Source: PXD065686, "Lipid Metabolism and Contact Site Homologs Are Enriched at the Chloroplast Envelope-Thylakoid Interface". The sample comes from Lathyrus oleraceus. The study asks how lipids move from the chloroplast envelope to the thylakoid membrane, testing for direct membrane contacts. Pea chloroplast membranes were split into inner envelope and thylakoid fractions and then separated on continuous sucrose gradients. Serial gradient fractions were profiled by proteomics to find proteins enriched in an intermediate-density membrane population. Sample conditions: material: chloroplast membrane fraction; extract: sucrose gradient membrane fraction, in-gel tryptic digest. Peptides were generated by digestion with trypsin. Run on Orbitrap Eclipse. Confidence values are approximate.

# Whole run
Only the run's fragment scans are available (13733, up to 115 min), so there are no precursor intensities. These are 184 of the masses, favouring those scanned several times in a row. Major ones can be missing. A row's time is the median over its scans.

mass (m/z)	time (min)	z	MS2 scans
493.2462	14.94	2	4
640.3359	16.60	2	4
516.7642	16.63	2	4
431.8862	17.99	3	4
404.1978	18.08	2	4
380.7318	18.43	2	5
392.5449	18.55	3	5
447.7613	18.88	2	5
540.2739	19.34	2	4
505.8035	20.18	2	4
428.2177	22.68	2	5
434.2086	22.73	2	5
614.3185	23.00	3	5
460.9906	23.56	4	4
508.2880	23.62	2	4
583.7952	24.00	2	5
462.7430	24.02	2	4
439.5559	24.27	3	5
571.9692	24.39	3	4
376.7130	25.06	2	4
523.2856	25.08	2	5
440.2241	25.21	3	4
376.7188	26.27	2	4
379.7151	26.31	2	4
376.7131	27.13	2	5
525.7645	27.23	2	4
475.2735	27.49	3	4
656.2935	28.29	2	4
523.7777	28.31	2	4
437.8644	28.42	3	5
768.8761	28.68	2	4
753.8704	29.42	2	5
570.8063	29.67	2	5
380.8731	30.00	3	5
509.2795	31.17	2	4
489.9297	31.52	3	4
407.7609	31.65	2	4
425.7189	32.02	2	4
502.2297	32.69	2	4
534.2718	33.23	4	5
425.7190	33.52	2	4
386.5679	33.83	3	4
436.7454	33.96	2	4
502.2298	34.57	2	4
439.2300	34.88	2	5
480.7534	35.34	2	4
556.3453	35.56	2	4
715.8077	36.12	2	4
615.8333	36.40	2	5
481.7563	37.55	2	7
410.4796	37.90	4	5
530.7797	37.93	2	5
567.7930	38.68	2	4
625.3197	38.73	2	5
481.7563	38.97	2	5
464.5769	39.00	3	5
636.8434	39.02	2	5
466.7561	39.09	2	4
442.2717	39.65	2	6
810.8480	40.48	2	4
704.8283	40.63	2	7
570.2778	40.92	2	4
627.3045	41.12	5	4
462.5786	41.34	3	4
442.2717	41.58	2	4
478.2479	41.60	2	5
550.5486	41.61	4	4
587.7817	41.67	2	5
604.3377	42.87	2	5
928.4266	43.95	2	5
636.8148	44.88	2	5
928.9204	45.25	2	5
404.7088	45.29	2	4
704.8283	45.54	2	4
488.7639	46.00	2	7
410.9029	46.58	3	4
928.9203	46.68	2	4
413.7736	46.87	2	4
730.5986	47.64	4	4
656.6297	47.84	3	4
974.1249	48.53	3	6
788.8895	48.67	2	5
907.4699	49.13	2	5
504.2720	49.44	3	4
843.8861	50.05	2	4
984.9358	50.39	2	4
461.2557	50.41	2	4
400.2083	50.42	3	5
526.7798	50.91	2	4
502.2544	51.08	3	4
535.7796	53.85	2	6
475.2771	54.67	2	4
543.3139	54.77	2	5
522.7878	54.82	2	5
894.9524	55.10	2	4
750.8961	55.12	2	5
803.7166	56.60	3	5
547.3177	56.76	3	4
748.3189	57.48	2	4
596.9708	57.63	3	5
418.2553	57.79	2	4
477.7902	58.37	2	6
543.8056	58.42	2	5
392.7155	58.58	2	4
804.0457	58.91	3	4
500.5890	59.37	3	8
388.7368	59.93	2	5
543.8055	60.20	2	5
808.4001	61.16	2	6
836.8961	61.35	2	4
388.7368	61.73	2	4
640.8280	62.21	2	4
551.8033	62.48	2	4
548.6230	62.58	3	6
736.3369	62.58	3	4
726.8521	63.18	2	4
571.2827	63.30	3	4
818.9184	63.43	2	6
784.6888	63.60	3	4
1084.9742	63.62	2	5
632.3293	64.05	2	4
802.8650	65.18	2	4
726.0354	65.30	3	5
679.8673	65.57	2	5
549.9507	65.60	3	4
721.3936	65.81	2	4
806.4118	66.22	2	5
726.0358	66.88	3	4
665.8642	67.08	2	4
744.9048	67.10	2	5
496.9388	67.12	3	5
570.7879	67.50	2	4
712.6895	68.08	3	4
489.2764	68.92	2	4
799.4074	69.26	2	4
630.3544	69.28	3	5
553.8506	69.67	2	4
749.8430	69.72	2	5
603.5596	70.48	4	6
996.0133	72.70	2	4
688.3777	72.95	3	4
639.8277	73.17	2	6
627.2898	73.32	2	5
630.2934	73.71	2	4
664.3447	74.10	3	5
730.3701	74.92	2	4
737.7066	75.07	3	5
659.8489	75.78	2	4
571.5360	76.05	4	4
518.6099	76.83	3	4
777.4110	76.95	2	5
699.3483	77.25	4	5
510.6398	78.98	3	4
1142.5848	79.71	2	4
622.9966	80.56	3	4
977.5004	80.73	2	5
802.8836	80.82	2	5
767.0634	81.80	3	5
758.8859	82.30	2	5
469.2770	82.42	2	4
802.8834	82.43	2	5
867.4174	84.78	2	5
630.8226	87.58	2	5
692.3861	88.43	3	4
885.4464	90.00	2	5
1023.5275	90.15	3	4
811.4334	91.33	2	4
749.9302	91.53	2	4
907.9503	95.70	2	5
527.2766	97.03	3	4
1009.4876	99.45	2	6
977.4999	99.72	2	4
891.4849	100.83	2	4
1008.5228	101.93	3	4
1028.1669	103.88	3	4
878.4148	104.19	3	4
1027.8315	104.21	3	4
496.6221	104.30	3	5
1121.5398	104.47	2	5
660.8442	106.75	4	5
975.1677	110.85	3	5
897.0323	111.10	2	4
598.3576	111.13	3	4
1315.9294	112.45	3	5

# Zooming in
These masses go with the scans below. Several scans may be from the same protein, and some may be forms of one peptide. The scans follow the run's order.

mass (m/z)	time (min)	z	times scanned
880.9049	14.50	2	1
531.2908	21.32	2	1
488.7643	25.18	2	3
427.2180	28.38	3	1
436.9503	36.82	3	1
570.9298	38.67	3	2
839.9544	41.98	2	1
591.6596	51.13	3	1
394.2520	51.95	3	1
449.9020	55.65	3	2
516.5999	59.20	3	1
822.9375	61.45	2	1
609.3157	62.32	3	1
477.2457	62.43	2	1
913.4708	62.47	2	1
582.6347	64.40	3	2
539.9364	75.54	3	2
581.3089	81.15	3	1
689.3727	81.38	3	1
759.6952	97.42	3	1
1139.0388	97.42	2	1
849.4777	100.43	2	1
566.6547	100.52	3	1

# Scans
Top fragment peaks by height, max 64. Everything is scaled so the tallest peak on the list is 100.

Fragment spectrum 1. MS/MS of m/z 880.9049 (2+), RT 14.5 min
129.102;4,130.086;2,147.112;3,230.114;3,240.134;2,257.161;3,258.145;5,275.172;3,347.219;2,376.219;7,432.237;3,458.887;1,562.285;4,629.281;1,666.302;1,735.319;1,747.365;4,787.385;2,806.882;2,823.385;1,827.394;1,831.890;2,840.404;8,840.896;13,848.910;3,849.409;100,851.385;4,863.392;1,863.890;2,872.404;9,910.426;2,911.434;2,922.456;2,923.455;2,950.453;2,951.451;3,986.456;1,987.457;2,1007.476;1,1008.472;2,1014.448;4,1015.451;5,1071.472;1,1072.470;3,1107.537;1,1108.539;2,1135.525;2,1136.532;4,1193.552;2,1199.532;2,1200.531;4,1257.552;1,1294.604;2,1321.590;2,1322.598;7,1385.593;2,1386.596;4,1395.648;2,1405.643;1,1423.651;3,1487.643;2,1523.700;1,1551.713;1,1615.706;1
Sequence: RFQSM(ox)GQYGQGETQK
Assignment confidence: 0.99
Other contenders: nothing close
Protein: LOW protein: ammonium transporter 1-like protein (KIW84_063833, A0A9D4WAY2)
Assignments: 376.219: y3; 258.145: y2-NH3; 562.285: y5; 747.365: y7; 851.385: b7; 129.102: y1-H2O; 1014.448: b8; 848.910: precursor-CH4SO(2+); 275.172: y2; 147.112: y1; 257.161: y2-H2O; 432.237: b3; 1199.532: b10; 787.385: b7-CH4SO; 130.086: y1-NH3; 950.453: b8-CH4SO; 1321.590: b12-CH4SO; 1385.593: b12; 910.426: y8; 1135.525: b10-CH4SO; 1007.476: b9-CH4SO; 1071.472: b9; 823.385: a7; 666.302: b5; 986.456: a8

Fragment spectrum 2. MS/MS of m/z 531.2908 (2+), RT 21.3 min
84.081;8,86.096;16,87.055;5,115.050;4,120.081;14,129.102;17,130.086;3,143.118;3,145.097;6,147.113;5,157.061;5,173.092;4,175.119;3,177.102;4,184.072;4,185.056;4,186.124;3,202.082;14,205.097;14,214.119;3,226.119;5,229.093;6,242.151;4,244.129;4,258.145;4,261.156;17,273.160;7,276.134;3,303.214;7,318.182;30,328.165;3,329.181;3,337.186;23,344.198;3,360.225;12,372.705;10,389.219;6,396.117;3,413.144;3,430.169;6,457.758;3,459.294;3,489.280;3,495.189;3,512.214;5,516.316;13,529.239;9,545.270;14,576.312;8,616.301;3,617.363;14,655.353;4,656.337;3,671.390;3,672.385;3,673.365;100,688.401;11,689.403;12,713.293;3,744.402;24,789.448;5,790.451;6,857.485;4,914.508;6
Sequence: FGLAPSAN(deam)RK
Assignment confidence: 0.98
Other contenders: nothing close
Protein: Photosystem I reaction center subunit psaK, chloroplastic (KIW84_061056, A0A9D5A3M0)
Assignments: 673.365: y6; 318.182: b3; 744.402: y7; 337.186: y6(2+); 129.102: y1-H2O; 86.096: L/I immonium; 205.097: b2; 120.081: F immonium; 372.705: y7(2+); 576.312: y5; 84.081: K-NH3 immonium; 303.214: y2; 914.508: y9; 389.219: b4; 147.113: y1; 655.353: y6-H2O; 242.151: internal-GLA; 177.102: a2; 857.485: y8; 457.758: y9(2+); 656.337: y6-NH3; 130.086: y1-NH3; 489.280: y4

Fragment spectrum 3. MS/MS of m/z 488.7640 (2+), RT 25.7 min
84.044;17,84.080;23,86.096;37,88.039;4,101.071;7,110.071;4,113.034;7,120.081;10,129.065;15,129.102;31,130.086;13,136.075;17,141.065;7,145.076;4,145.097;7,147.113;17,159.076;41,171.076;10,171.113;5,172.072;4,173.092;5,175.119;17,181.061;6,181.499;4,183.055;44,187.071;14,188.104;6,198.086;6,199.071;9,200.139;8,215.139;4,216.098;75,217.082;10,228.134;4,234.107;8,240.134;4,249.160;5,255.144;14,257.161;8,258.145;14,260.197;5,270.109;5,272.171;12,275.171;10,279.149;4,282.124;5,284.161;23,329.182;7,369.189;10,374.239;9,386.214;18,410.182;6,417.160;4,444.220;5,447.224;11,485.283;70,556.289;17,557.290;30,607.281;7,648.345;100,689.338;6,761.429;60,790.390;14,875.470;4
Sequence: TNIYVNPR
Assignment confidence: 0.99
Other contenders: nothing close
Protein: Transmembrane protein (KIW84_040487, A0A9D4XA49)
Assignments: 648.345: y5; 216.098: b2; 485.283: y4; 761.429: y6; 86.096: L/I immonium; 386.214: y3; 136.075: Y immonium; 175.119: y1; 255.144: y2-NH3; 272.171: y2; 369.189: y3-NH3; 199.071: b2-NH3; 200.139: internal-NI-CO; 329.182: b3; 188.104: a2; 198.086: b2-H2O; 875.470: y7; 228.134: internal-NI

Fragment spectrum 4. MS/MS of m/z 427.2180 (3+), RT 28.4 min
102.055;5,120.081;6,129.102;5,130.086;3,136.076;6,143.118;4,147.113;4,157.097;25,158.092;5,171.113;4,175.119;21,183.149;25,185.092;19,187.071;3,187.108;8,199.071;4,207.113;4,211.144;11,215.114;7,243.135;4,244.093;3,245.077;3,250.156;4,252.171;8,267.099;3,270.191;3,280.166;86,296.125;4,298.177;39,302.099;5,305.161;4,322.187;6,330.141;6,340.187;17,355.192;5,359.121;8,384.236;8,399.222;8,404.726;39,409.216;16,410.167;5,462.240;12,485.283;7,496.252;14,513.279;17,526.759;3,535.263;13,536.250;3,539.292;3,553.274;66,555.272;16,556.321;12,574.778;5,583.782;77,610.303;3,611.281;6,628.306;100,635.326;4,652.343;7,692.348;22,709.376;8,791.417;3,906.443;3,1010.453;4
Sequence: LGGEDVGSSFRR
Assignment confidence: 0.98
Other contenders: nothing close
Protein: Protein LOW PSII ACCUMULATION 1 (KIW84_030999, A0A9D5B016)
Assignments: 583.782: y11(2+); 553.274: b11(2+); 404.726: y7(2+); 157.097: internal-VG; 692.348: y6-NH3; 175.119: y1; 555.272: y10(2+); 462.240: y8(2+); 359.121: internal-GGED; 709.376: y6; 120.081: F immonium; 302.099: internal-GED; 158.092: y1-NH3; 574.778: y11-H2O(2+); 129.102: internal-VG-CO; 102.055: E immonium; 355.192: y6(2+); 635.326: y5-NH3; 171.113: b2; 143.118: a2; 791.417: y7-NH3; 906.443: y8-NH3; 244.093: internal-GGE; 187.071: internal-GE; 245.077: internal-ED; 526.759: y9(2+)

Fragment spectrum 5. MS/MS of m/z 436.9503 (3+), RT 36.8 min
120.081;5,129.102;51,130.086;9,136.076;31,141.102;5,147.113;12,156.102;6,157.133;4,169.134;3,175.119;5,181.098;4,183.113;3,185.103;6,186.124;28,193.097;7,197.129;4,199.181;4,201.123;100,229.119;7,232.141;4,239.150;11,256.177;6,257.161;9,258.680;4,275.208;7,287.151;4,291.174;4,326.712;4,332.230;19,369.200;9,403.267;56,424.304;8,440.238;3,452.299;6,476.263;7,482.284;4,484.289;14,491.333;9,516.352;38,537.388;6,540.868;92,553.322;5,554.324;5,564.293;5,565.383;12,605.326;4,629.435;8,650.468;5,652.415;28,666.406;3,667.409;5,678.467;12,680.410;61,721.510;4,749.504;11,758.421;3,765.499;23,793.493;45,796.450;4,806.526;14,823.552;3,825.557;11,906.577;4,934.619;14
Sequence: DIVRPVIIAGKK
Assignment confidence: 0.99
Other contenders: nothing close
Protein: Protein LOW PSII ACCUMULATION 1 (KIW84_030999, A0A9D5B016)
Assignments: 201.123: a2; 540.868: y10(2+); 680.410: b6; 403.267: y4; 129.102: y1-H2O; 793.493: b7; 516.352: y5; 186.124: internal-GK; 652.415: a6; 765.499: a7; 332.230: y3; 484.289: b4; 147.113: y1; 825.557: y8; 130.086: y1-NH3; 491.333: y9(2+); 257.161: internal-AGK; 629.435: y6; 275.208: y2; 229.119: b2; 452.299: internal-VRPV; 256.177: internal-VR; 906.577: b8; 258.680: y5(2+); 197.129: internal-PV; 291.174: b5(2+); 169.134: internal-PV-CO

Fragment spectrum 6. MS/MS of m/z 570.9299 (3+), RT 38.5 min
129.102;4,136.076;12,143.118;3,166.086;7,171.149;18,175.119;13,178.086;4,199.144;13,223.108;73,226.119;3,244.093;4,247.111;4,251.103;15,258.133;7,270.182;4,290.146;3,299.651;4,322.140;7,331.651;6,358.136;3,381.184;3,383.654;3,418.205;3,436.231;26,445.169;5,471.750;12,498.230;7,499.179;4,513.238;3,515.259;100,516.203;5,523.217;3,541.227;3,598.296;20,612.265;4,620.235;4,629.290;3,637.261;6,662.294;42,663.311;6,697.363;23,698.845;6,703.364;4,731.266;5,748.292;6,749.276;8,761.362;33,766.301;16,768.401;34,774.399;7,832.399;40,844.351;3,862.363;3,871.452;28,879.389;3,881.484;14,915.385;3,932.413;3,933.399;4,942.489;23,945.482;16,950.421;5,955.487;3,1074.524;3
Sequence: SYASNNELAVM(ox)PQDR
Assignment confidence: 0.99
Other contenders: nothing close
Protein: PsbP domain-containing protein 1 (KIW84_030677, A0A9D5AUA0)
Assignments: 515.259: y4; 223.108: a2; 662.294: y5; 832.399: y7; 768.401: y7-CH4SO; 761.362: y6; 697.363: y6-CH4SO; 598.296: y5-CH4SO; 945.482: y8; 766.301: b7; 251.103: b2; 881.484: y8-CH4SO; 175.119: y1; 136.076: Y immonium; 749.276: b7-NH3; 498.230: y4-NH3; 258.133: y4(2+); 322.140: b3; 748.292: b7-H2O; 637.261: b6; 331.651: y5(2+); 950.421: b9; 445.169: internal-SNNE; 299.651: y5-CH4SO(2+); 620.235: b6-NH3; 247.111: internal-VM(ox); 933.399: b9-NH3; 244.093: internal-NE; 932.413: b9-H2O; 418.205: y3; 290.146: y2; 879.389: b8; 358.136: internal-NNE; 523.217: b5; 1074.524: y9; 226.119: internal-PQ; 381.184: y6(2+); 862.363: b8-NH3

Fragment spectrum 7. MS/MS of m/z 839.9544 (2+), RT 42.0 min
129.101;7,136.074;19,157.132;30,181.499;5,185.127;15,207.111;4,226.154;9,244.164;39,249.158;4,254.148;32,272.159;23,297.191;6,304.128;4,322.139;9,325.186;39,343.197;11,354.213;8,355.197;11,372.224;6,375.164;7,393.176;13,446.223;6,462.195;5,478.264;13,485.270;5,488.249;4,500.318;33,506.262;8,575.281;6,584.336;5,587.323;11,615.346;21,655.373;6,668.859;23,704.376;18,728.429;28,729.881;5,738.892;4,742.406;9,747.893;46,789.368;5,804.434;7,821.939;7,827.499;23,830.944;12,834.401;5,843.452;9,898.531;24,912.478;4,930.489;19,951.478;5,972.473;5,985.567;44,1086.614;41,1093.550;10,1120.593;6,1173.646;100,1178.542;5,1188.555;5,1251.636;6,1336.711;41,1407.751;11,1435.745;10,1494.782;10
Sequence: ALSAYSTSAVIDKQPK
Assignment confidence: 0.99
Other contenders: nothing close
Protein: LOW protein: ammonium transporter 1-like protein (KIW84_063833, A0A9D4WAY2)
Assignments: 1173.646: y11; 747.893: y14(2+); 985.567: y9; 1086.614: y10; 1336.711: y12; 325.186: b4-H2O; 244.164: y2; 500.318: y4; 254.148: b3-H2O; 157.132: a2; 728.429: y6; 898.531: y8; 668.859: y12(2+); 272.159: b3; 827.499: y7; 615.346: y5; 136.074: Y immonium; 704.376: y13(2+); 185.127: b2; 478.264: a5; 830.944: precursor-H2O(2+); 587.323: y11(2+); 343.197: b4; 355.197: y3-NH3; 1407.751: y13; 1435.745: b14; 1494.782: y14; 322.139: internal-SAY; 226.154: y2-H2O; 506.262: b5; 354.213: y3-H2O; 804.434: y15(2+); 129.101: y1-H2O; 372.224: y3; 575.281: b6-H2O; 834.401: b9-H2O; 485.270: internal-IDKQ; 951.478: b10; 738.892: y14-H2O(2+); 488.249: b5-H2O; 304.128: internal-SAY-H2O

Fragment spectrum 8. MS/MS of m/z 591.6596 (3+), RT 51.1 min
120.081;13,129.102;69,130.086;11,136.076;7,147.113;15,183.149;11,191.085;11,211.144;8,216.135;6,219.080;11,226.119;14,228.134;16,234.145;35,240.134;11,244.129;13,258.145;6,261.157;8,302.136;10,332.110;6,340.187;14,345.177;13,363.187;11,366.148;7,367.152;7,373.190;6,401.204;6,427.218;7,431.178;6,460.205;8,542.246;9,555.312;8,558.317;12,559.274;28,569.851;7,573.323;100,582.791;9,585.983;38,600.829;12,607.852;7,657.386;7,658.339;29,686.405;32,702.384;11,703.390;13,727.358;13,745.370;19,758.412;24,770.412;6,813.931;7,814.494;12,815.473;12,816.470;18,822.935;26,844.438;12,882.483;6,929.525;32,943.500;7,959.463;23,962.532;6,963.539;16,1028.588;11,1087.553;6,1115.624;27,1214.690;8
Sequence: KESDVVSVDKLPLESK
Assignment confidence: 0.99
Other contenders: nothing close
Protein: Large ribosomal subunit protein cL37 (PSRP5, P11891)
Assignments: 573.323: y5; 129.102: y1-H2O; 585.983: precursor-NH3(3+); 234.145: y2; 929.525: y8; 686.405: y6; 658.339: b6; 559.274: b5; 1115.624: y10; 822.935: y15(2+); 758.412: y14(2+); 959.463: b9; 745.370: b7; 147.113: y1; 340.187: internal-PLE; 727.358: b7-H2O; 345.177: b3; 244.129: internal-DK; 814.494: y7; 558.317: y10(2+); 844.438: b8; 600.829: b11(2+); 1028.588: y9; 363.187: y3; 240.134: b2-H2O; 130.086: y1-NH3; 183.149: internal-LP-CO; 302.136: internal-SDV; 542.246: b5-NH3; 555.312: y5-H2O; 1214.690: y11; 460.205: b4; 211.144: internal-LP; 813.931: b15(2+); 657.386: y12(2+); 427.218: internal-PLES; 607.852: y11(2+); 373.190: b7(2+); 401.204: internal-SDVV; 431.178: internal-ESDV; 332.110: internal-ESD; 770.412: b14(2+); 216.135: y2-H2O; 1087.553: b10; 258.145: b2
Another precursor seems to contribute: M(ox)AFLQANITR/2 at m/z 590.81, with 219.080: b2; 366.148: b3; 702.384: y6; 815.473: y7; 962.532: y8

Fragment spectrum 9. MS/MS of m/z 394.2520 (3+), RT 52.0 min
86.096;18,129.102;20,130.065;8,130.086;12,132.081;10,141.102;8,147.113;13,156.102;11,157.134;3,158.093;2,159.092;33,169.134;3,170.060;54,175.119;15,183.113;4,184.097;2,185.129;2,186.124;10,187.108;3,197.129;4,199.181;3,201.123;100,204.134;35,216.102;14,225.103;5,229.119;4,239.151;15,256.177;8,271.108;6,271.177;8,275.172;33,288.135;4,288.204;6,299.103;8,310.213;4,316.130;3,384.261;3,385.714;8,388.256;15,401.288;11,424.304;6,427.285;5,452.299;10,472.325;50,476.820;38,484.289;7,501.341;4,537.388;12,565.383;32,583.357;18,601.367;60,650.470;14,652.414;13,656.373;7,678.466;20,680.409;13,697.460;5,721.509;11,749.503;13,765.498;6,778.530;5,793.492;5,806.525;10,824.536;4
Compared with scan 5, this peptide measures about 128.09 Da lighter. Shared peaks include scan 5's b2, b4, b6, b7 and y1. Moved by the same mass: scan 5's y3 to 204.134 (y2 here), y4 to 275.172 (y3 here), y5 to 388.256 (y4 here), y6 to 501.341 (y5 here), y8 to 697.460 (y7 here).
Sequence: DIVRPVIIAGK
Assignment confidence: 0.99
Other contenders: nothing close
Protein: Protein LOW PSII ACCUMULATION 1 (KIW84_030999, A0A9D5B016)
Assignments: 201.123: a2; 476.820: y9(2+); 204.134: y2; 275.172: y3; 129.102: y1-H2O; 86.096: L/I immonium; 388.256: y4; 147.113: y1; 652.414: a6; 680.409: b6; 130.086: y1-NH3; 452.299: internal-VRPV; 186.124: y2-H2O; 484.289: b4; 765.498: a7; 793.492: b7; 697.460: y7; 427.285: y8(2+); 310.213: internal-PVI; 229.119: b2; 501.341: y5; 187.108: y2-NH3

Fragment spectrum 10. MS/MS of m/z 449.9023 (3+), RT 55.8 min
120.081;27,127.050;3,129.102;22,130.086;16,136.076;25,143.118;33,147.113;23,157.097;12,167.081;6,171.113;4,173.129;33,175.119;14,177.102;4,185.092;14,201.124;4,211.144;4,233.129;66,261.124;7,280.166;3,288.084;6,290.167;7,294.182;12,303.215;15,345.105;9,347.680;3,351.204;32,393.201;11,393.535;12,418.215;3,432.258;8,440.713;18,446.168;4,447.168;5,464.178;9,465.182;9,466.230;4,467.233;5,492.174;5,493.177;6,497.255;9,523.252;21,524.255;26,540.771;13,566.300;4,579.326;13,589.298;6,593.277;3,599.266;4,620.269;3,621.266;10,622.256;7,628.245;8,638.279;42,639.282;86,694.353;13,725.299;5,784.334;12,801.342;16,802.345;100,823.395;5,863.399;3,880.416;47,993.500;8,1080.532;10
Sequence: GLPSIGEDFEKR
Assignment confidence: 0.99
Other contenders: nothing close
Protein: Protein LOW PSII ACCUMULATION 1 (KIW84_030999, A0A9D5B016)
Assignments: 880.416: y7; 143.118: a2; 120.081: F immonium; 440.713: y7(2+); 303.215: y2; 175.119: y1; 694.353: y5; 579.326: y4; 540.771: y9(2+); 393.535: y10(3+) M+1; 393.201: y10(3+); 1080.532: y9; 497.255: y8(2+); 993.500: y8; 432.258: y3; 290.167: y4(2+); 589.298: y10(2+); 823.395: y6; 171.113: b2; 599.266: internal-PSIGED; 347.680: y5(2+)

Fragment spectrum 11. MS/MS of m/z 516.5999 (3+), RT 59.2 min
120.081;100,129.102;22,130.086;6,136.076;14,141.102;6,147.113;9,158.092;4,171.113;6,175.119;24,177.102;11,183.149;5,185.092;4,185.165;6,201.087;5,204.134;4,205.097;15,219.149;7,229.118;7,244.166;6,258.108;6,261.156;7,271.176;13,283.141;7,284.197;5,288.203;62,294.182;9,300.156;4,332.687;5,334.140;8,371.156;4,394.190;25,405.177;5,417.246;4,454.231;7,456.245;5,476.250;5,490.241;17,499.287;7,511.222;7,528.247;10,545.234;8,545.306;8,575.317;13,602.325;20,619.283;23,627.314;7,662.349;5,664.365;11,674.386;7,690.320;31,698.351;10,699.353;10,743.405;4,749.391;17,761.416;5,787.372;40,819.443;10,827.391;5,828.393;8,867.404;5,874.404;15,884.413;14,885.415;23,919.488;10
Sequence: FKAEVVSPAEWER
Assignment confidence: 0.99
Other contenders: nothing close
Protein: Protein LOW PSII ACCUMULATION 1 (KIW84_030999, A0A9D5B016)
Assignments: 120.081: F immonium; 787.372: y6; 690.320: y5; 394.190: y6(2+); 175.119: y1; 619.283: y4; 490.241: y3; 874.404: y7; 575.317: b5; 674.386: b6; 229.118: internal-EV; 761.416: b7; 476.250: b4; 201.087: internal-AE; 158.092: y1-NH3; 743.405: b7-H2O; 185.092: internal-SP; 300.156: internal-AEV

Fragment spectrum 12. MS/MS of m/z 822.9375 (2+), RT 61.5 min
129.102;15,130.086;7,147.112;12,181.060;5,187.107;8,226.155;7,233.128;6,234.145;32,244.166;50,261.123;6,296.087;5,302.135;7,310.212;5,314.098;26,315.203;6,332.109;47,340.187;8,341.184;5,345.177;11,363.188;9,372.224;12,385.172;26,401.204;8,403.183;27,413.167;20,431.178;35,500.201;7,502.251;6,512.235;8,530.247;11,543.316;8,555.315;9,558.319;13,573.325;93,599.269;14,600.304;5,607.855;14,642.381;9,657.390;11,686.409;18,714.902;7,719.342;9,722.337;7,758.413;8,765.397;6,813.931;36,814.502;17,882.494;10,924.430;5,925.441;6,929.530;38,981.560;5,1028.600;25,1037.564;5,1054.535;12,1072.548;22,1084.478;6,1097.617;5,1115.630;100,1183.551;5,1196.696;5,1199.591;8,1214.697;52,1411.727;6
Against scan 8, the neutral mass is about 128.10 Da lighter. Shared peaks include scan 8's y8, y9, y10, y10(2+), y11, y11(2+), y12(2+) and y14(2+). Moved by the same mass: scan 8's b4 to 332.109 (b3 here), b5 to 431.178 (b4 here), b6 to 530.247 (b5 here).
Sequence: ESDVVSVDKLPLESK
Assignment confidence: 0.99
Other contenders: nothing close
Protein: Large ribosomal subunit protein cL37 (PSRP5, P11891)
Assignments: 1115.630: y10; 573.325: y5; 1214.697: y11; 332.109: b3; 929.530: y8; 813.931: precursor-H2O(2+); 431.178: b4; 234.145: y2; 403.183: a4; 314.098: b3-H2O; 1028.600: y9; 1072.548: b10; 413.167: b4-H2O; 686.409: y6; 814.502: y7; 129.102: y1-H2O; 599.269: b6-H2O; 607.855: y11(2+); 558.319: y10(2+); 147.112: y1; 1054.535: b10-H2O; 657.390: y12(2+); 530.247: b5; 345.177: y3-H2O; 363.188: y3; 555.315: y5-H2O; 187.107: internal-VS; 340.187: internal-PLE; 512.235: b5-H2O; 401.204: internal-SDVV; 758.413: y14(2+); 130.086: y1-NH3; 714.902: y13(2+); 302.135: internal-SDV; 502.251: a5; 1411.727: b13; 1097.617: y10-H2O; 1196.696: y11-H2O

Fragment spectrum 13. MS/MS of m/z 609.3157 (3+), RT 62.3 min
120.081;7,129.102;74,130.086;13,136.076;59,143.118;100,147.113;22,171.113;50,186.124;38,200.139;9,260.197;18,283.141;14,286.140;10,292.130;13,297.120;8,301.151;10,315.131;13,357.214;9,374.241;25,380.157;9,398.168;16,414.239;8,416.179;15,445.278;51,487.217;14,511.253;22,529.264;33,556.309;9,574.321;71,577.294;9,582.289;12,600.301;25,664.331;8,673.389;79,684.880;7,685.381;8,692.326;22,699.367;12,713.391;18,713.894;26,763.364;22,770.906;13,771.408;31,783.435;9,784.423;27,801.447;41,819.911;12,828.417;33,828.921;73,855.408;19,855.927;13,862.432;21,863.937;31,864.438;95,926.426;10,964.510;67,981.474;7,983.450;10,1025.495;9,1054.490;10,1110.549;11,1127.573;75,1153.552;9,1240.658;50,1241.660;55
Sequence: VADDGKLYYQVEANIK
Assignment confidence: 0.99
Other contenders: nothing close
Protein: PsbP domain-containing protein 1 (KIW84_030677, A0A9D5AUA0)
Assignments: 143.118: a2; 673.389: y6; 1127.573: y9; 129.102: y1-H2O; 574.321: y5; 964.510: y8; 136.076: Y immonium; 1241.660: y10 M+1; 445.278: y4; 171.113: b2; 1240.658: y10; 801.447: y7; 186.124: internal-GK; 828.417: y14(2+); 863.937: y15(2+); 784.423: y7-NH3; 713.894: y12(2+) M+1; 374.241: y3; 147.113: y1; 862.432: b8; 713.391: y12(2+); 260.197: y2; 416.179: internal-DDGK; 770.906: y13(2+); 130.086: y1-NH3; 292.130: internal-YQ; 315.131: internal-EAN; 699.367: b7; 819.911: y14-NH3(2+); 1110.549: y9-NH3; 301.151: internal-DGK; 286.140: b3; 556.309: y5-H2O; 1153.552: b10; 1025.495: b9; 357.214: y3-NH3; 783.435: y7-H2O; 297.120: internal-EAN-H2O; 685.381: y11(2+) M+1; 684.880: y11(2+)

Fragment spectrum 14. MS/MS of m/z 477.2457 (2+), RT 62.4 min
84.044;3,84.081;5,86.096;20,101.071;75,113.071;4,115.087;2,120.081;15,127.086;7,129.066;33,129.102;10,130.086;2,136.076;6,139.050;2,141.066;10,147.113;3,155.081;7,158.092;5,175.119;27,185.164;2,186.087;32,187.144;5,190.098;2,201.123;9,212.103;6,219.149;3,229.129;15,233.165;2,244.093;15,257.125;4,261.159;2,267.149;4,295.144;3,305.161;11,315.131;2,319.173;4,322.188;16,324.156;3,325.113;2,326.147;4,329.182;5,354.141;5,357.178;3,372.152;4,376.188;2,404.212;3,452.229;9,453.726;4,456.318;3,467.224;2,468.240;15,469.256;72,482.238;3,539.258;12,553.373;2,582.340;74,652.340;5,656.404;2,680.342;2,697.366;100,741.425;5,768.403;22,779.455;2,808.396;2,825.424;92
Sequence: GAGADIFFR
Assignment confidence: 0.99
Other contenders: nothing close
Protein: PsbP domain-containing protein 1 (KIW84_030677, A0A9D5AUA0)
Assignments: 697.366: y5; 825.424: y7; 101.071: a2; 582.340: y4; 469.256: y3; 129.066: b2; 186.087: b3; 175.119: y1; 768.403: y6; 86.096: L/I immonium; 322.188: y2; 244.093: internal-GAD; 468.240: precursor-H2O(2+); 229.129: a4; 120.081: F immonium; 305.161: y2-NH3; 452.229: y3-NH3; 354.141: b5-H2O; 158.092: a3; 257.125: b4; 267.149: internal-FF-CO; 372.152: b5; 357.178: internal-GADI; 295.144: internal-FF; 404.212: y7-H2O(2+); 376.188: internal-DIF; 680.342: y5-NH3; 808.396: y7-NH3; 315.131: internal-AGAD; 261.159: internal-IF; 467.224: b6-H2O; 233.165: internal-IF-CO
Another precursor seems to contribute: TLKLPPELGYGSR/3 at m/z 477.61, with 319.173: y3; 456.318: b4; 482.238: y4; 539.258: y5; 553.373: b5; 652.340: y6

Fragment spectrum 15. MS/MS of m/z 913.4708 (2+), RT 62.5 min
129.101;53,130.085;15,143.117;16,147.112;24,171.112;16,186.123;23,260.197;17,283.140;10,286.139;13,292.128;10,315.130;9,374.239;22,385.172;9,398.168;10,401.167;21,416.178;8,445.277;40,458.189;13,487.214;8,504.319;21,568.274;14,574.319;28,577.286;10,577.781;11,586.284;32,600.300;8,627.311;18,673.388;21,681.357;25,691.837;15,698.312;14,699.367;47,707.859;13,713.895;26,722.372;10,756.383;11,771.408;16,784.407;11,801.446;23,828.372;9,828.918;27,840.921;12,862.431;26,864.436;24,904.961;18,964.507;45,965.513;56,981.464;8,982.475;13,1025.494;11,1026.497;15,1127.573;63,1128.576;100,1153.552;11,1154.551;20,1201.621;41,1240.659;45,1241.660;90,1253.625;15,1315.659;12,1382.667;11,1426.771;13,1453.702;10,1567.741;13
The same neutral mass as scan 13, at another charge and at about the same time. The peaks in common include that scan's y3, y4, y5, y6, y7, y8, y9 and y10.
Sequence: VADDGKLYYQVEANIK
Assignment confidence: 0.99
Other contenders: nothing close
Protein: PsbP domain-containing protein 1 (KIW84_030677, A0A9D5AUA0)
Assignments: 1127.573: y9; 129.101: y1-H2O; 699.367: b7; 1240.659: y10; 964.507: y8; 445.277: y4; 586.284: b6; 574.319: y5; 862.431: b8; 681.357: b7-H2O; 147.112: y1; 186.123: internal-GK; 801.446: y7; 374.239: y3; 401.167: b4; 673.388: y6; 904.961: precursor-NH3(2+); 260.197: y2; 143.117: a2; 171.112: b2; 130.085: y1-NH3; 568.274: b6-H2O; 286.139: b3; 458.189: b5; 1153.552: b10; 1025.494: b9; 292.128: internal-YQ; 315.130: internal-EAN; 416.178: internal-DDGK

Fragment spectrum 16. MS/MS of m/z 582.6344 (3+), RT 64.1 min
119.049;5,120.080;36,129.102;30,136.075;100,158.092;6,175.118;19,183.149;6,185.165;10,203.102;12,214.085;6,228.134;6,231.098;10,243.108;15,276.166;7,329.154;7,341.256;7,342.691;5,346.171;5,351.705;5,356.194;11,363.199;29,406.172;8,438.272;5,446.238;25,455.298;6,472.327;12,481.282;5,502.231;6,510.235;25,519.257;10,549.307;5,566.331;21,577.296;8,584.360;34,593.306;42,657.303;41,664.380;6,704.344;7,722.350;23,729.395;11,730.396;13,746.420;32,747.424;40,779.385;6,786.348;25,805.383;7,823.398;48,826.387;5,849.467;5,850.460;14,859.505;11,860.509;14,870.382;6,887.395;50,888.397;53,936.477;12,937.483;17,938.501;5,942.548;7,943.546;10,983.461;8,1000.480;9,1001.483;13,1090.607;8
Sequence: KVLNQYLTEFM(ox)STR
Assignment confidence: 0.99
Other contenders: nothing close
Protein: PsbP domain-containing protein 1 (KIW84_030677, A0A9D5AUA0)
Assignments: 136.075: Y immonium; 888.397: y7 M+1; 887.395: y7; 823.398: y7-CH4SO; 593.306: y5-CH4SO; 657.303: y5; 120.080: F immonium; 746.420: b6; 363.199: y3; 786.348: y6; 446.238: y4-CH4SO; 510.235: y4; 722.350: y6-CH4SO; 566.331: b5-NH3; 175.118: y1; 243.108: internal-NQ; 203.102: internal-TE-CO; 936.477: y8-CH4SO; 859.505: b7; 729.395: b6-NH3; 356.194: internal-LNQ; 519.257: internal-LNQY; 231.098: internal-TE; 1000.480: y8; 406.172: internal-NQY; 983.461: y8-NH3; 341.256: b3; 329.154: y5(2+); 942.548: b8-H2O; 276.166: y2; 228.134: internal-LN; 455.298: b4; 158.092: y1-NH3; 438.272: b4-NH3; 346.171: y3-NH3

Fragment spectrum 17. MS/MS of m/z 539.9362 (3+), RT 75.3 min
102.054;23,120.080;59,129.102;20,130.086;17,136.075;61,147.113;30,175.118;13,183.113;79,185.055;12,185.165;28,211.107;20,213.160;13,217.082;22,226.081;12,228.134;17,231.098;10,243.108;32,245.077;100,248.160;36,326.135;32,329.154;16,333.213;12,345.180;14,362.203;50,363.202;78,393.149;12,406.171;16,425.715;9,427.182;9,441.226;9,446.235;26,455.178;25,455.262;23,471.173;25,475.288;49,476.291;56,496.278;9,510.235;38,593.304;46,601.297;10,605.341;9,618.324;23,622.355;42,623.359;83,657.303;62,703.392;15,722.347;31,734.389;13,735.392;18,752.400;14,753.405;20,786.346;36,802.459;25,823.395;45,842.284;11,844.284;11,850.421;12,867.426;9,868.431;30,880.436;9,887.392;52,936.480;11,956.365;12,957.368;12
Against scan 16, this peptide measures about 128.09 Da lighter. Recurring here: that scan's y1, y3, y4, y5, y5(2+), y6 and y7. Moved by the same mass: that scan's b3 to 213.160 (b2 here), b6 to 618.324 (b5 here).
Sequence: VLNQYLTEFM(ox)STR
Assignment confidence: 0.99
Other contenders: nothing close
Protein: PsbP domain-containing protein 1 (KIW84_030677, A0A9D5AUA0)
Assignments: 363.202: y3; 657.303: y5; 136.075: Y immonium; 120.080: F immonium; 887.392: y7; 593.304: y5-CH4SO; 823.395: y7-CH4SO; 510.235: y4; 786.346: y6; 722.347: y6-CH4SO; 185.165: a2; 446.235: y4-CH4SO; 618.324: b5; 102.054: E immonium; 455.262: b4; 329.154: y5(2+); 406.171: internal-NQY; 175.118: y1; 213.160: b2; 936.480: y8-CH4SO; 601.297: b5-NH3

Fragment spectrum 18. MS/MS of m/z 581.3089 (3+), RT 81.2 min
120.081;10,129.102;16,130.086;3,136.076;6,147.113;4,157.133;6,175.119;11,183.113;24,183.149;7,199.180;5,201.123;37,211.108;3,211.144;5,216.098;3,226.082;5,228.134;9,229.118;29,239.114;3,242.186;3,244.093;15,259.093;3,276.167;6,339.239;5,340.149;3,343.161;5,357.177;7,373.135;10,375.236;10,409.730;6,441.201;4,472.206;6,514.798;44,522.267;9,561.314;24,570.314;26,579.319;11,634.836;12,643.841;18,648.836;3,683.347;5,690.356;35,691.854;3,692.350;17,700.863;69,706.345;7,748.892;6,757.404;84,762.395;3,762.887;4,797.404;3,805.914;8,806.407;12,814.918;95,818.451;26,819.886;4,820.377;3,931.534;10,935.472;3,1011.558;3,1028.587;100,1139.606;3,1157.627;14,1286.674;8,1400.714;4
Sequence: LDLNEEPLKEWVTR
Assignment confidence: 0.99
Other contenders: nothing close
Protein: Uncharacterized protein (KIW84_061472, A0A9D4W2K5)
Assignments: 1028.587: y8; 814.918: y13(2+); 757.404: y12(2+); 700.863: y11(2+); 514.798: y8(2+); 201.123: a2; 690.356: y5; 229.118: b2; 818.451: y6; 570.314: y9-H2O(2+); 561.314: y4; 643.841: y10(2+); 692.350: y11-NH3(2+); 244.093: internal-NE; 1157.627: y9; 634.836: y10-H2O(2+); 806.407: y13-NH3(2+); 175.119: y1; 579.319: y9(2+); 931.534: y7; 375.236: y3; 373.135: internal-NEE; 228.134: internal-LN; 1286.674: y10; 805.914: y13-H2O(2+); 357.177: internal-LNE; 183.149: internal-PL-CO; 276.167: y2; 748.892: y12-NH3(2+); 409.730: y6(2+); 472.206: internal-DLNE; 226.082: internal-NE-H2O; 343.161: internal-DLN; 339.239: internal-PLK; 211.144: internal-PL; 1400.714: y11; 1011.558: y8-NH3; 216.098: internal-NE-CO; 211.108: b2-H2O; 691.854: y11-H2O(2+); 242.186: internal-LK; 259.093: internal-EE

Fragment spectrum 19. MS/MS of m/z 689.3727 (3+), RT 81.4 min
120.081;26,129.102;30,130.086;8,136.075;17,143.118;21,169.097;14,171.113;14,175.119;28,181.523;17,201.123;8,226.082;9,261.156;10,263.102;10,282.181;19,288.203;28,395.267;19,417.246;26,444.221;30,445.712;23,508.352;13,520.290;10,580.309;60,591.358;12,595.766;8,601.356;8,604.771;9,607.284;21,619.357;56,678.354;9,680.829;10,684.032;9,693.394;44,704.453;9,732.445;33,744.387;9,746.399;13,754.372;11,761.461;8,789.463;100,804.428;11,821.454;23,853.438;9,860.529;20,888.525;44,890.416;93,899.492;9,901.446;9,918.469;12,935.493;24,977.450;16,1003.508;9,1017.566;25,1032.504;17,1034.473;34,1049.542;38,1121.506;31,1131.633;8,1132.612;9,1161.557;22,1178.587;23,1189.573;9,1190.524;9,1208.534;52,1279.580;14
Sequence: RYLSVLGVENNQLYELR
Assignment confidence: 0.99
Other contenders: nothing close
Protein: PsbP domain-containing protein 1 (KIW84_030677, A0A9D5AUA0)
Assignments: 789.463: b7; 580.309: y4; 619.357: b5; 693.394: y5; 888.525: b8; 1049.542: y8; 732.445: b6; 288.203: y2; 175.119: y1; 417.246: y3; 1017.566: b9; 935.493: y7; 821.454: y6; 1178.587: y9; 1161.557: y9-NH3; 143.118: internal-LG-CO; 136.075: Y immonium; 1032.504: y8-NH3; 171.113: internal-LG; 591.358: a5; 918.469: y7-NH3; 804.428: y6-NH3; 520.290: b4; 678.354: b12-H2O(2+); 201.123: internal-LS; 1131.633: b10

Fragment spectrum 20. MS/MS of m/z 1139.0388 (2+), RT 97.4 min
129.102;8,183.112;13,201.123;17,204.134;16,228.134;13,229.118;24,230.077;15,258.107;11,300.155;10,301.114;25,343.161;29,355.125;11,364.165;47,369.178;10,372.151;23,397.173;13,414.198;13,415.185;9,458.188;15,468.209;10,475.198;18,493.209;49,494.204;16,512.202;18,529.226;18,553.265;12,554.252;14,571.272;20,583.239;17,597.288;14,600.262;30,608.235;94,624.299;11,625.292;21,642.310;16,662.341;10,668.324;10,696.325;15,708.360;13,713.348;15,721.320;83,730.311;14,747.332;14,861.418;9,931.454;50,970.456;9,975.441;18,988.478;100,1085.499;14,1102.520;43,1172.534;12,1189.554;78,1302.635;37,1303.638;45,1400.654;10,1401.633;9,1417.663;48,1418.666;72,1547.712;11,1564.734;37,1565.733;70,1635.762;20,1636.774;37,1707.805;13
Sequence: LDLNDAAFDLSNGPILDEC(cam)GK
Assignment confidence: 0.99
Other contenders: nothing close
Protein: LOW protein: ammonium transporter 1-like protein (KIW84_063833, A0A9D4WAY2)
Assignments: 988.478: y9; 608.235: y5; 721.320: y6; 1189.554: y11; 1418.666: y13 M+1; 1565.733: y14 M+1; 931.454: y8; 493.209: y4; 1417.663: y13; 364.165: y3; 1303.638: y12 M+1; 1102.520: y10; 1302.635: y12; 1636.774: y15 M+1; 1564.734: y14; 343.161: internal-DLN; 301.114: internal-NDA; 229.118: b2; 372.151: internal-NDAA; 571.272: b5; 1635.762: y15; 475.198: y4-H2O; 975.441: b9; 201.123: a2; 204.134: y2; 642.310: b6; 696.325: b7-NH3; 458.188: internal-DLND; 713.348: b7; 230.077: internal-ND; 1085.499: y10-NH3; 228.134: internal-LN; 414.198: internal-LNDA; 553.265: b5-H2O; 1172.534: y11-NH3; 258.107: internal-DAA; 624.299: b6-H2O; 1547.712: y14-NH3; 129.102: y1-H2O

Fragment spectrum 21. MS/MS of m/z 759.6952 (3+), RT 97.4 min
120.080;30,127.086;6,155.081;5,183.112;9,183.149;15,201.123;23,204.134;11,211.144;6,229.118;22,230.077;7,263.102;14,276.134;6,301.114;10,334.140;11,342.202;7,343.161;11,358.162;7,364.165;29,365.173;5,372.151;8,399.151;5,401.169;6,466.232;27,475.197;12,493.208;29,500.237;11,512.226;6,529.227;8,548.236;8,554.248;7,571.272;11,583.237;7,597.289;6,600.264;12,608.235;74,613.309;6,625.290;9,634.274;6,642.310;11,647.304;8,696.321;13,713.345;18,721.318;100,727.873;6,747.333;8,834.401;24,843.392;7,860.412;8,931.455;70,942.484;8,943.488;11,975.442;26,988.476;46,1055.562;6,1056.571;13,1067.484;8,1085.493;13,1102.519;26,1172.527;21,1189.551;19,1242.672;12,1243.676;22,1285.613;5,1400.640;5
The same neutral mass as scan 20, at another charge and at about the same time. Shared peaks include scan 20's y3, y4, y5, y6, y8, y9, y10 and y11.
Sequence: LDLNDAAFDLSNGPILDEC(cam)GK
Assignment confidence: 0.99
Other contenders: nothing close
Protein: LOW protein: ammonium transporter 1-like protein (KIW84_063833, A0A9D4WAY2)
Assignments: 721.318: y6; 608.235: y5; 931.455: y8; 988.476: y9; 120.080: F immonium; 493.208: y4; 364.165: y3; 466.232: y8(2+); 975.442: b9; 1102.519: y10; 834.401: y7; 201.123: a2; 229.118: b2; 1172.527: y11-NH3; 1189.551: y11; 713.345: b7; 183.149: internal-PI-CO; 263.102: internal-FD; 696.321: b7-NH3; 1085.493: y10-NH3; 475.197: y4-H2O; 334.140: internal-AFD; 343.161: internal-DLN; 204.134: y2; 571.272: b5; 642.310: b6; 301.114: internal-NDA; 372.151: internal-NDAA; 860.412: b8; 342.202: b3; 230.077: internal-ND; 843.392: b8-NH3; 358.162: internal-LDE; 554.248: b5-NH3; 127.086: internal-GP-CO; 211.144: internal-PI; 1400.640: y13-NH3; 1285.613: y12-NH3; 155.081: internal-GP

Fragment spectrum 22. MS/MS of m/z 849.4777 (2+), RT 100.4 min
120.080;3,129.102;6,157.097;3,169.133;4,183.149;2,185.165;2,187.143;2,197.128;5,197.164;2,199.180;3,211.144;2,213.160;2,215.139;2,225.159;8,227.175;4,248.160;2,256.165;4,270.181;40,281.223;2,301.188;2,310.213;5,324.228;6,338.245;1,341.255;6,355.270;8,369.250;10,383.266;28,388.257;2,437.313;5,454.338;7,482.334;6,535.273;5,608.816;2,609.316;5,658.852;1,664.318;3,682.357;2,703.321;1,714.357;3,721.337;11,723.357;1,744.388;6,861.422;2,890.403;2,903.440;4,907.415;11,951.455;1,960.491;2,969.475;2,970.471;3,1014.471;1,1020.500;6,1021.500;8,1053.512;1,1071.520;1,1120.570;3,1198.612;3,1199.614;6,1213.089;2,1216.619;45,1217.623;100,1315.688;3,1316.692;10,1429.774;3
Sequence: GVLLVPVIWGEGTETK
Assignment confidence: 0.99
Other contenders: nothing close
Protein: Protein LOW PSII ACCUMULATION 1 (KIW84_030999, A0A9D5B016)
Assignments: 1216.619: y11; 270.181: b3; 383.266: b4; 907.415: y8; 721.337: y7; 355.270: a4; 1021.500: y9 M+1; 454.338: a5; 1020.500: y9; 482.334: b5; 129.102: a2; 197.128: internal-VP; 535.273: y5; 310.213: internal-LVP; 227.175: internal-LL; 169.133: internal-VP-CO; 199.180: internal-LL-CO; 1315.688: y12; 157.097: b2; 1198.612: y11-H2O; 664.318: y6; 185.165: internal-VL-CO; 213.160: internal-VL; 608.816: y11(2+); 682.357: internal-PVIWGE; 248.160: y2; 703.321: y7-H2O

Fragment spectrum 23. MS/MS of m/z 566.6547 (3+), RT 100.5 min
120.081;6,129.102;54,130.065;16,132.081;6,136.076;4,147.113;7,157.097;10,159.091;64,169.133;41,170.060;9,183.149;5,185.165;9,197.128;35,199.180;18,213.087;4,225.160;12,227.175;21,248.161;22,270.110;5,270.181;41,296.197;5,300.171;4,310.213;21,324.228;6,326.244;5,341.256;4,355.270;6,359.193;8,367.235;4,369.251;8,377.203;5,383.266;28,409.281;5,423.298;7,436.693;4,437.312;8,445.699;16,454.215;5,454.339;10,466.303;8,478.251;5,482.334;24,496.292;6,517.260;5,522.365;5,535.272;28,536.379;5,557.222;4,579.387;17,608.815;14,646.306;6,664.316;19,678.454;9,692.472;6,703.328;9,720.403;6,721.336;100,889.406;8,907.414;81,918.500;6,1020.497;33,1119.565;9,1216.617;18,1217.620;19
The same neutral mass as scan 22, at another charge and at about the same time. Shared peaks include that scan's y2, y5, y6, y7, y8, y9, y11 and y11(2+).
Sequence: GVLLVPVIWGEGTETK
Assignment confidence: 0.99
Other contenders: nothing close
Protein: Protein LOW PSII ACCUMULATION 1 (KIW84_030999, A0A9D5B016)
Assignments: 721.336: y7; 907.414: y8; 159.091: W immonium; 129.102: a2; 270.181: b3; 169.133: internal-VP-CO; 197.128: internal-VP; 1020.497: y9; 535.272: y5; 383.266: b4; 482.334: b5; 248.161: y2; 227.175: internal-LL; 310.213: internal-LVP; 664.316: y6; 1217.620: y11 M+1; 1216.617: y11; 199.180: internal-LL-CO; 579.387: b6; 445.699: y8-NH3(2+); 608.815: y11(2+); 157.097: b2; 454.339: a5; 678.454: b7; 1119.565: y10; 703.328: y7-H2O; 889.406: y8-H2O; 359.193: y3-H2O; 147.113: y1; 423.298: internal-LLVP; 355.270: a4; 496.292: internal-PVIW; 646.306: y6-H2O; 454.215: y8(2+); 517.260: y5-H2O; 377.203: y3; 296.197: internal-VPV; 409.281: internal-LVPV; 326.244: internal-VLL; 478.251: y4; 300.171: internal-IW

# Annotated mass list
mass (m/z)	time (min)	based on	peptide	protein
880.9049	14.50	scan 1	RFQSM(ox)GQYGQGETQK	LOW protein: ammonium transporter 1-like protein (A0A9D4WAY2)
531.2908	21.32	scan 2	FGLAPSAN(deam)RK	Photosystem I reaction center subunit psaK, chloroplastic (A0A9D5A3M0)
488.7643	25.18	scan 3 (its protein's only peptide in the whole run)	TNIYVNPR	Transmembrane protein (A0A9D4XA49) (rests on one peptide)
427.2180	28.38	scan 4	LGGEDVGSSFRR	Protein LOW PSII ACCUMULATION 1 (A0A9D5B016)
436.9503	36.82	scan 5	DIVRPVIIAGKK	Protein LOW PSII ACCUMULATION 1 (A0A9D5B016)
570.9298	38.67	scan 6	SYASNNELAVM(ox)PQDR	PsbP domain-containing protein 1 (A0A9D5AUA0)
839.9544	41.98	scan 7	ALSAYSTSAVIDKQPK	LOW protein: ammonium transporter 1-like protein (A0A9D4WAY2)
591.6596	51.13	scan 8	KESDVVSVDKLPLESK	PSRP5
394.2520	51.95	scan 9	DIVRPVIIAGK	Protein LOW PSII ACCUMULATION 1 (A0A9D5B016)
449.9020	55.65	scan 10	GLPSIGEDFEKR	Protein LOW PSII ACCUMULATION 1 (A0A9D5B016)
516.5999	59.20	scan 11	FKAEVVSPAEWER	Protein LOW PSII ACCUMULATION 1 (A0A9D5B016)
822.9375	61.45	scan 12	ESDVVSVDKLPLESK	PSRP5
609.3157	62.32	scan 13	VADDGKLYYQVEANIK	PsbP domain-containing protein 1 (A0A9D5AUA0)
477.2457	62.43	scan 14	GAGADIFFR	PsbP domain-containing protein 1 (A0A9D5AUA0)
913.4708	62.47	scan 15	VADDGKLYYQVEANIK	PsbP domain-containing protein 1 (A0A9D5AUA0)
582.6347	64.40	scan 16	KVLNQYLTEFM(ox)STR	PsbP domain-containing protein 1 (A0A9D5AUA0)
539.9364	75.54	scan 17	VLNQYLTEFM(ox)STR	PsbP domain-containing protein 1 (A0A9D5AUA0)
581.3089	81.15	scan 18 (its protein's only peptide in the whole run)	LDLNEEPLKEWVTR	Uncharacterized protein (A0A9D4W2K5) (rests on one peptide)
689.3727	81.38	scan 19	RYLSVLGVENNQLYELR	PsbP domain-containing protein 1 (A0A9D5AUA0)
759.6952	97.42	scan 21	LDLNDAAFDLSNGPILDEC(cam)GK	LOW protein: ammonium transporter 1-like protein (A0A9D4WAY2)
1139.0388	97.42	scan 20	LDLNDAAFDLSNGPILDEC(cam)GK	LOW protein: ammonium transporter 1-like protein (A0A9D4WAY2)
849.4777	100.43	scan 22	GVLLVPVIWGEGTETK	Protein LOW PSII ACCUMULATION 1 (A0A9D5B016)
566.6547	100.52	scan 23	GVLLVPVIWGEGTETK	Protein LOW PSII ACCUMULATION 1 (A0A9D5B016)

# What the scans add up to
- Scans 1, 7, 20 and 21: 3 peptides of LOW protein: ammonium transporter 1-like protein (KIW84_063833, A0A9D4WAY2). These scans cover residues 103-123, 176-190 and 201-216 of its 313 residues.
- Scans 4, 5, 9, 10, 11, 22 and 23: 6 peptides of Protein LOW PSII ACCUMULATION 1 (KIW84_030999, A0A9D5B016). These scans cover residues 167-178, 290-301, 322-337, 352-363 and 379-391 of its 447 residues.
- Scans 6, 13, 14, 15, 16, 17 and 19: 6 peptides of PsbP domain-containing protein 1 (KIW84_030677, A0A9D5AUA0). These scans cover residues 93-101, 137-150, 166-196 and 205-221 of its 250 residues.
- Scans 8 and 12: 2 peptides of Large ribosomal subunit protein cL37 (PSRP5, P11891). These scans cover residues 83-98 of its 145 residues.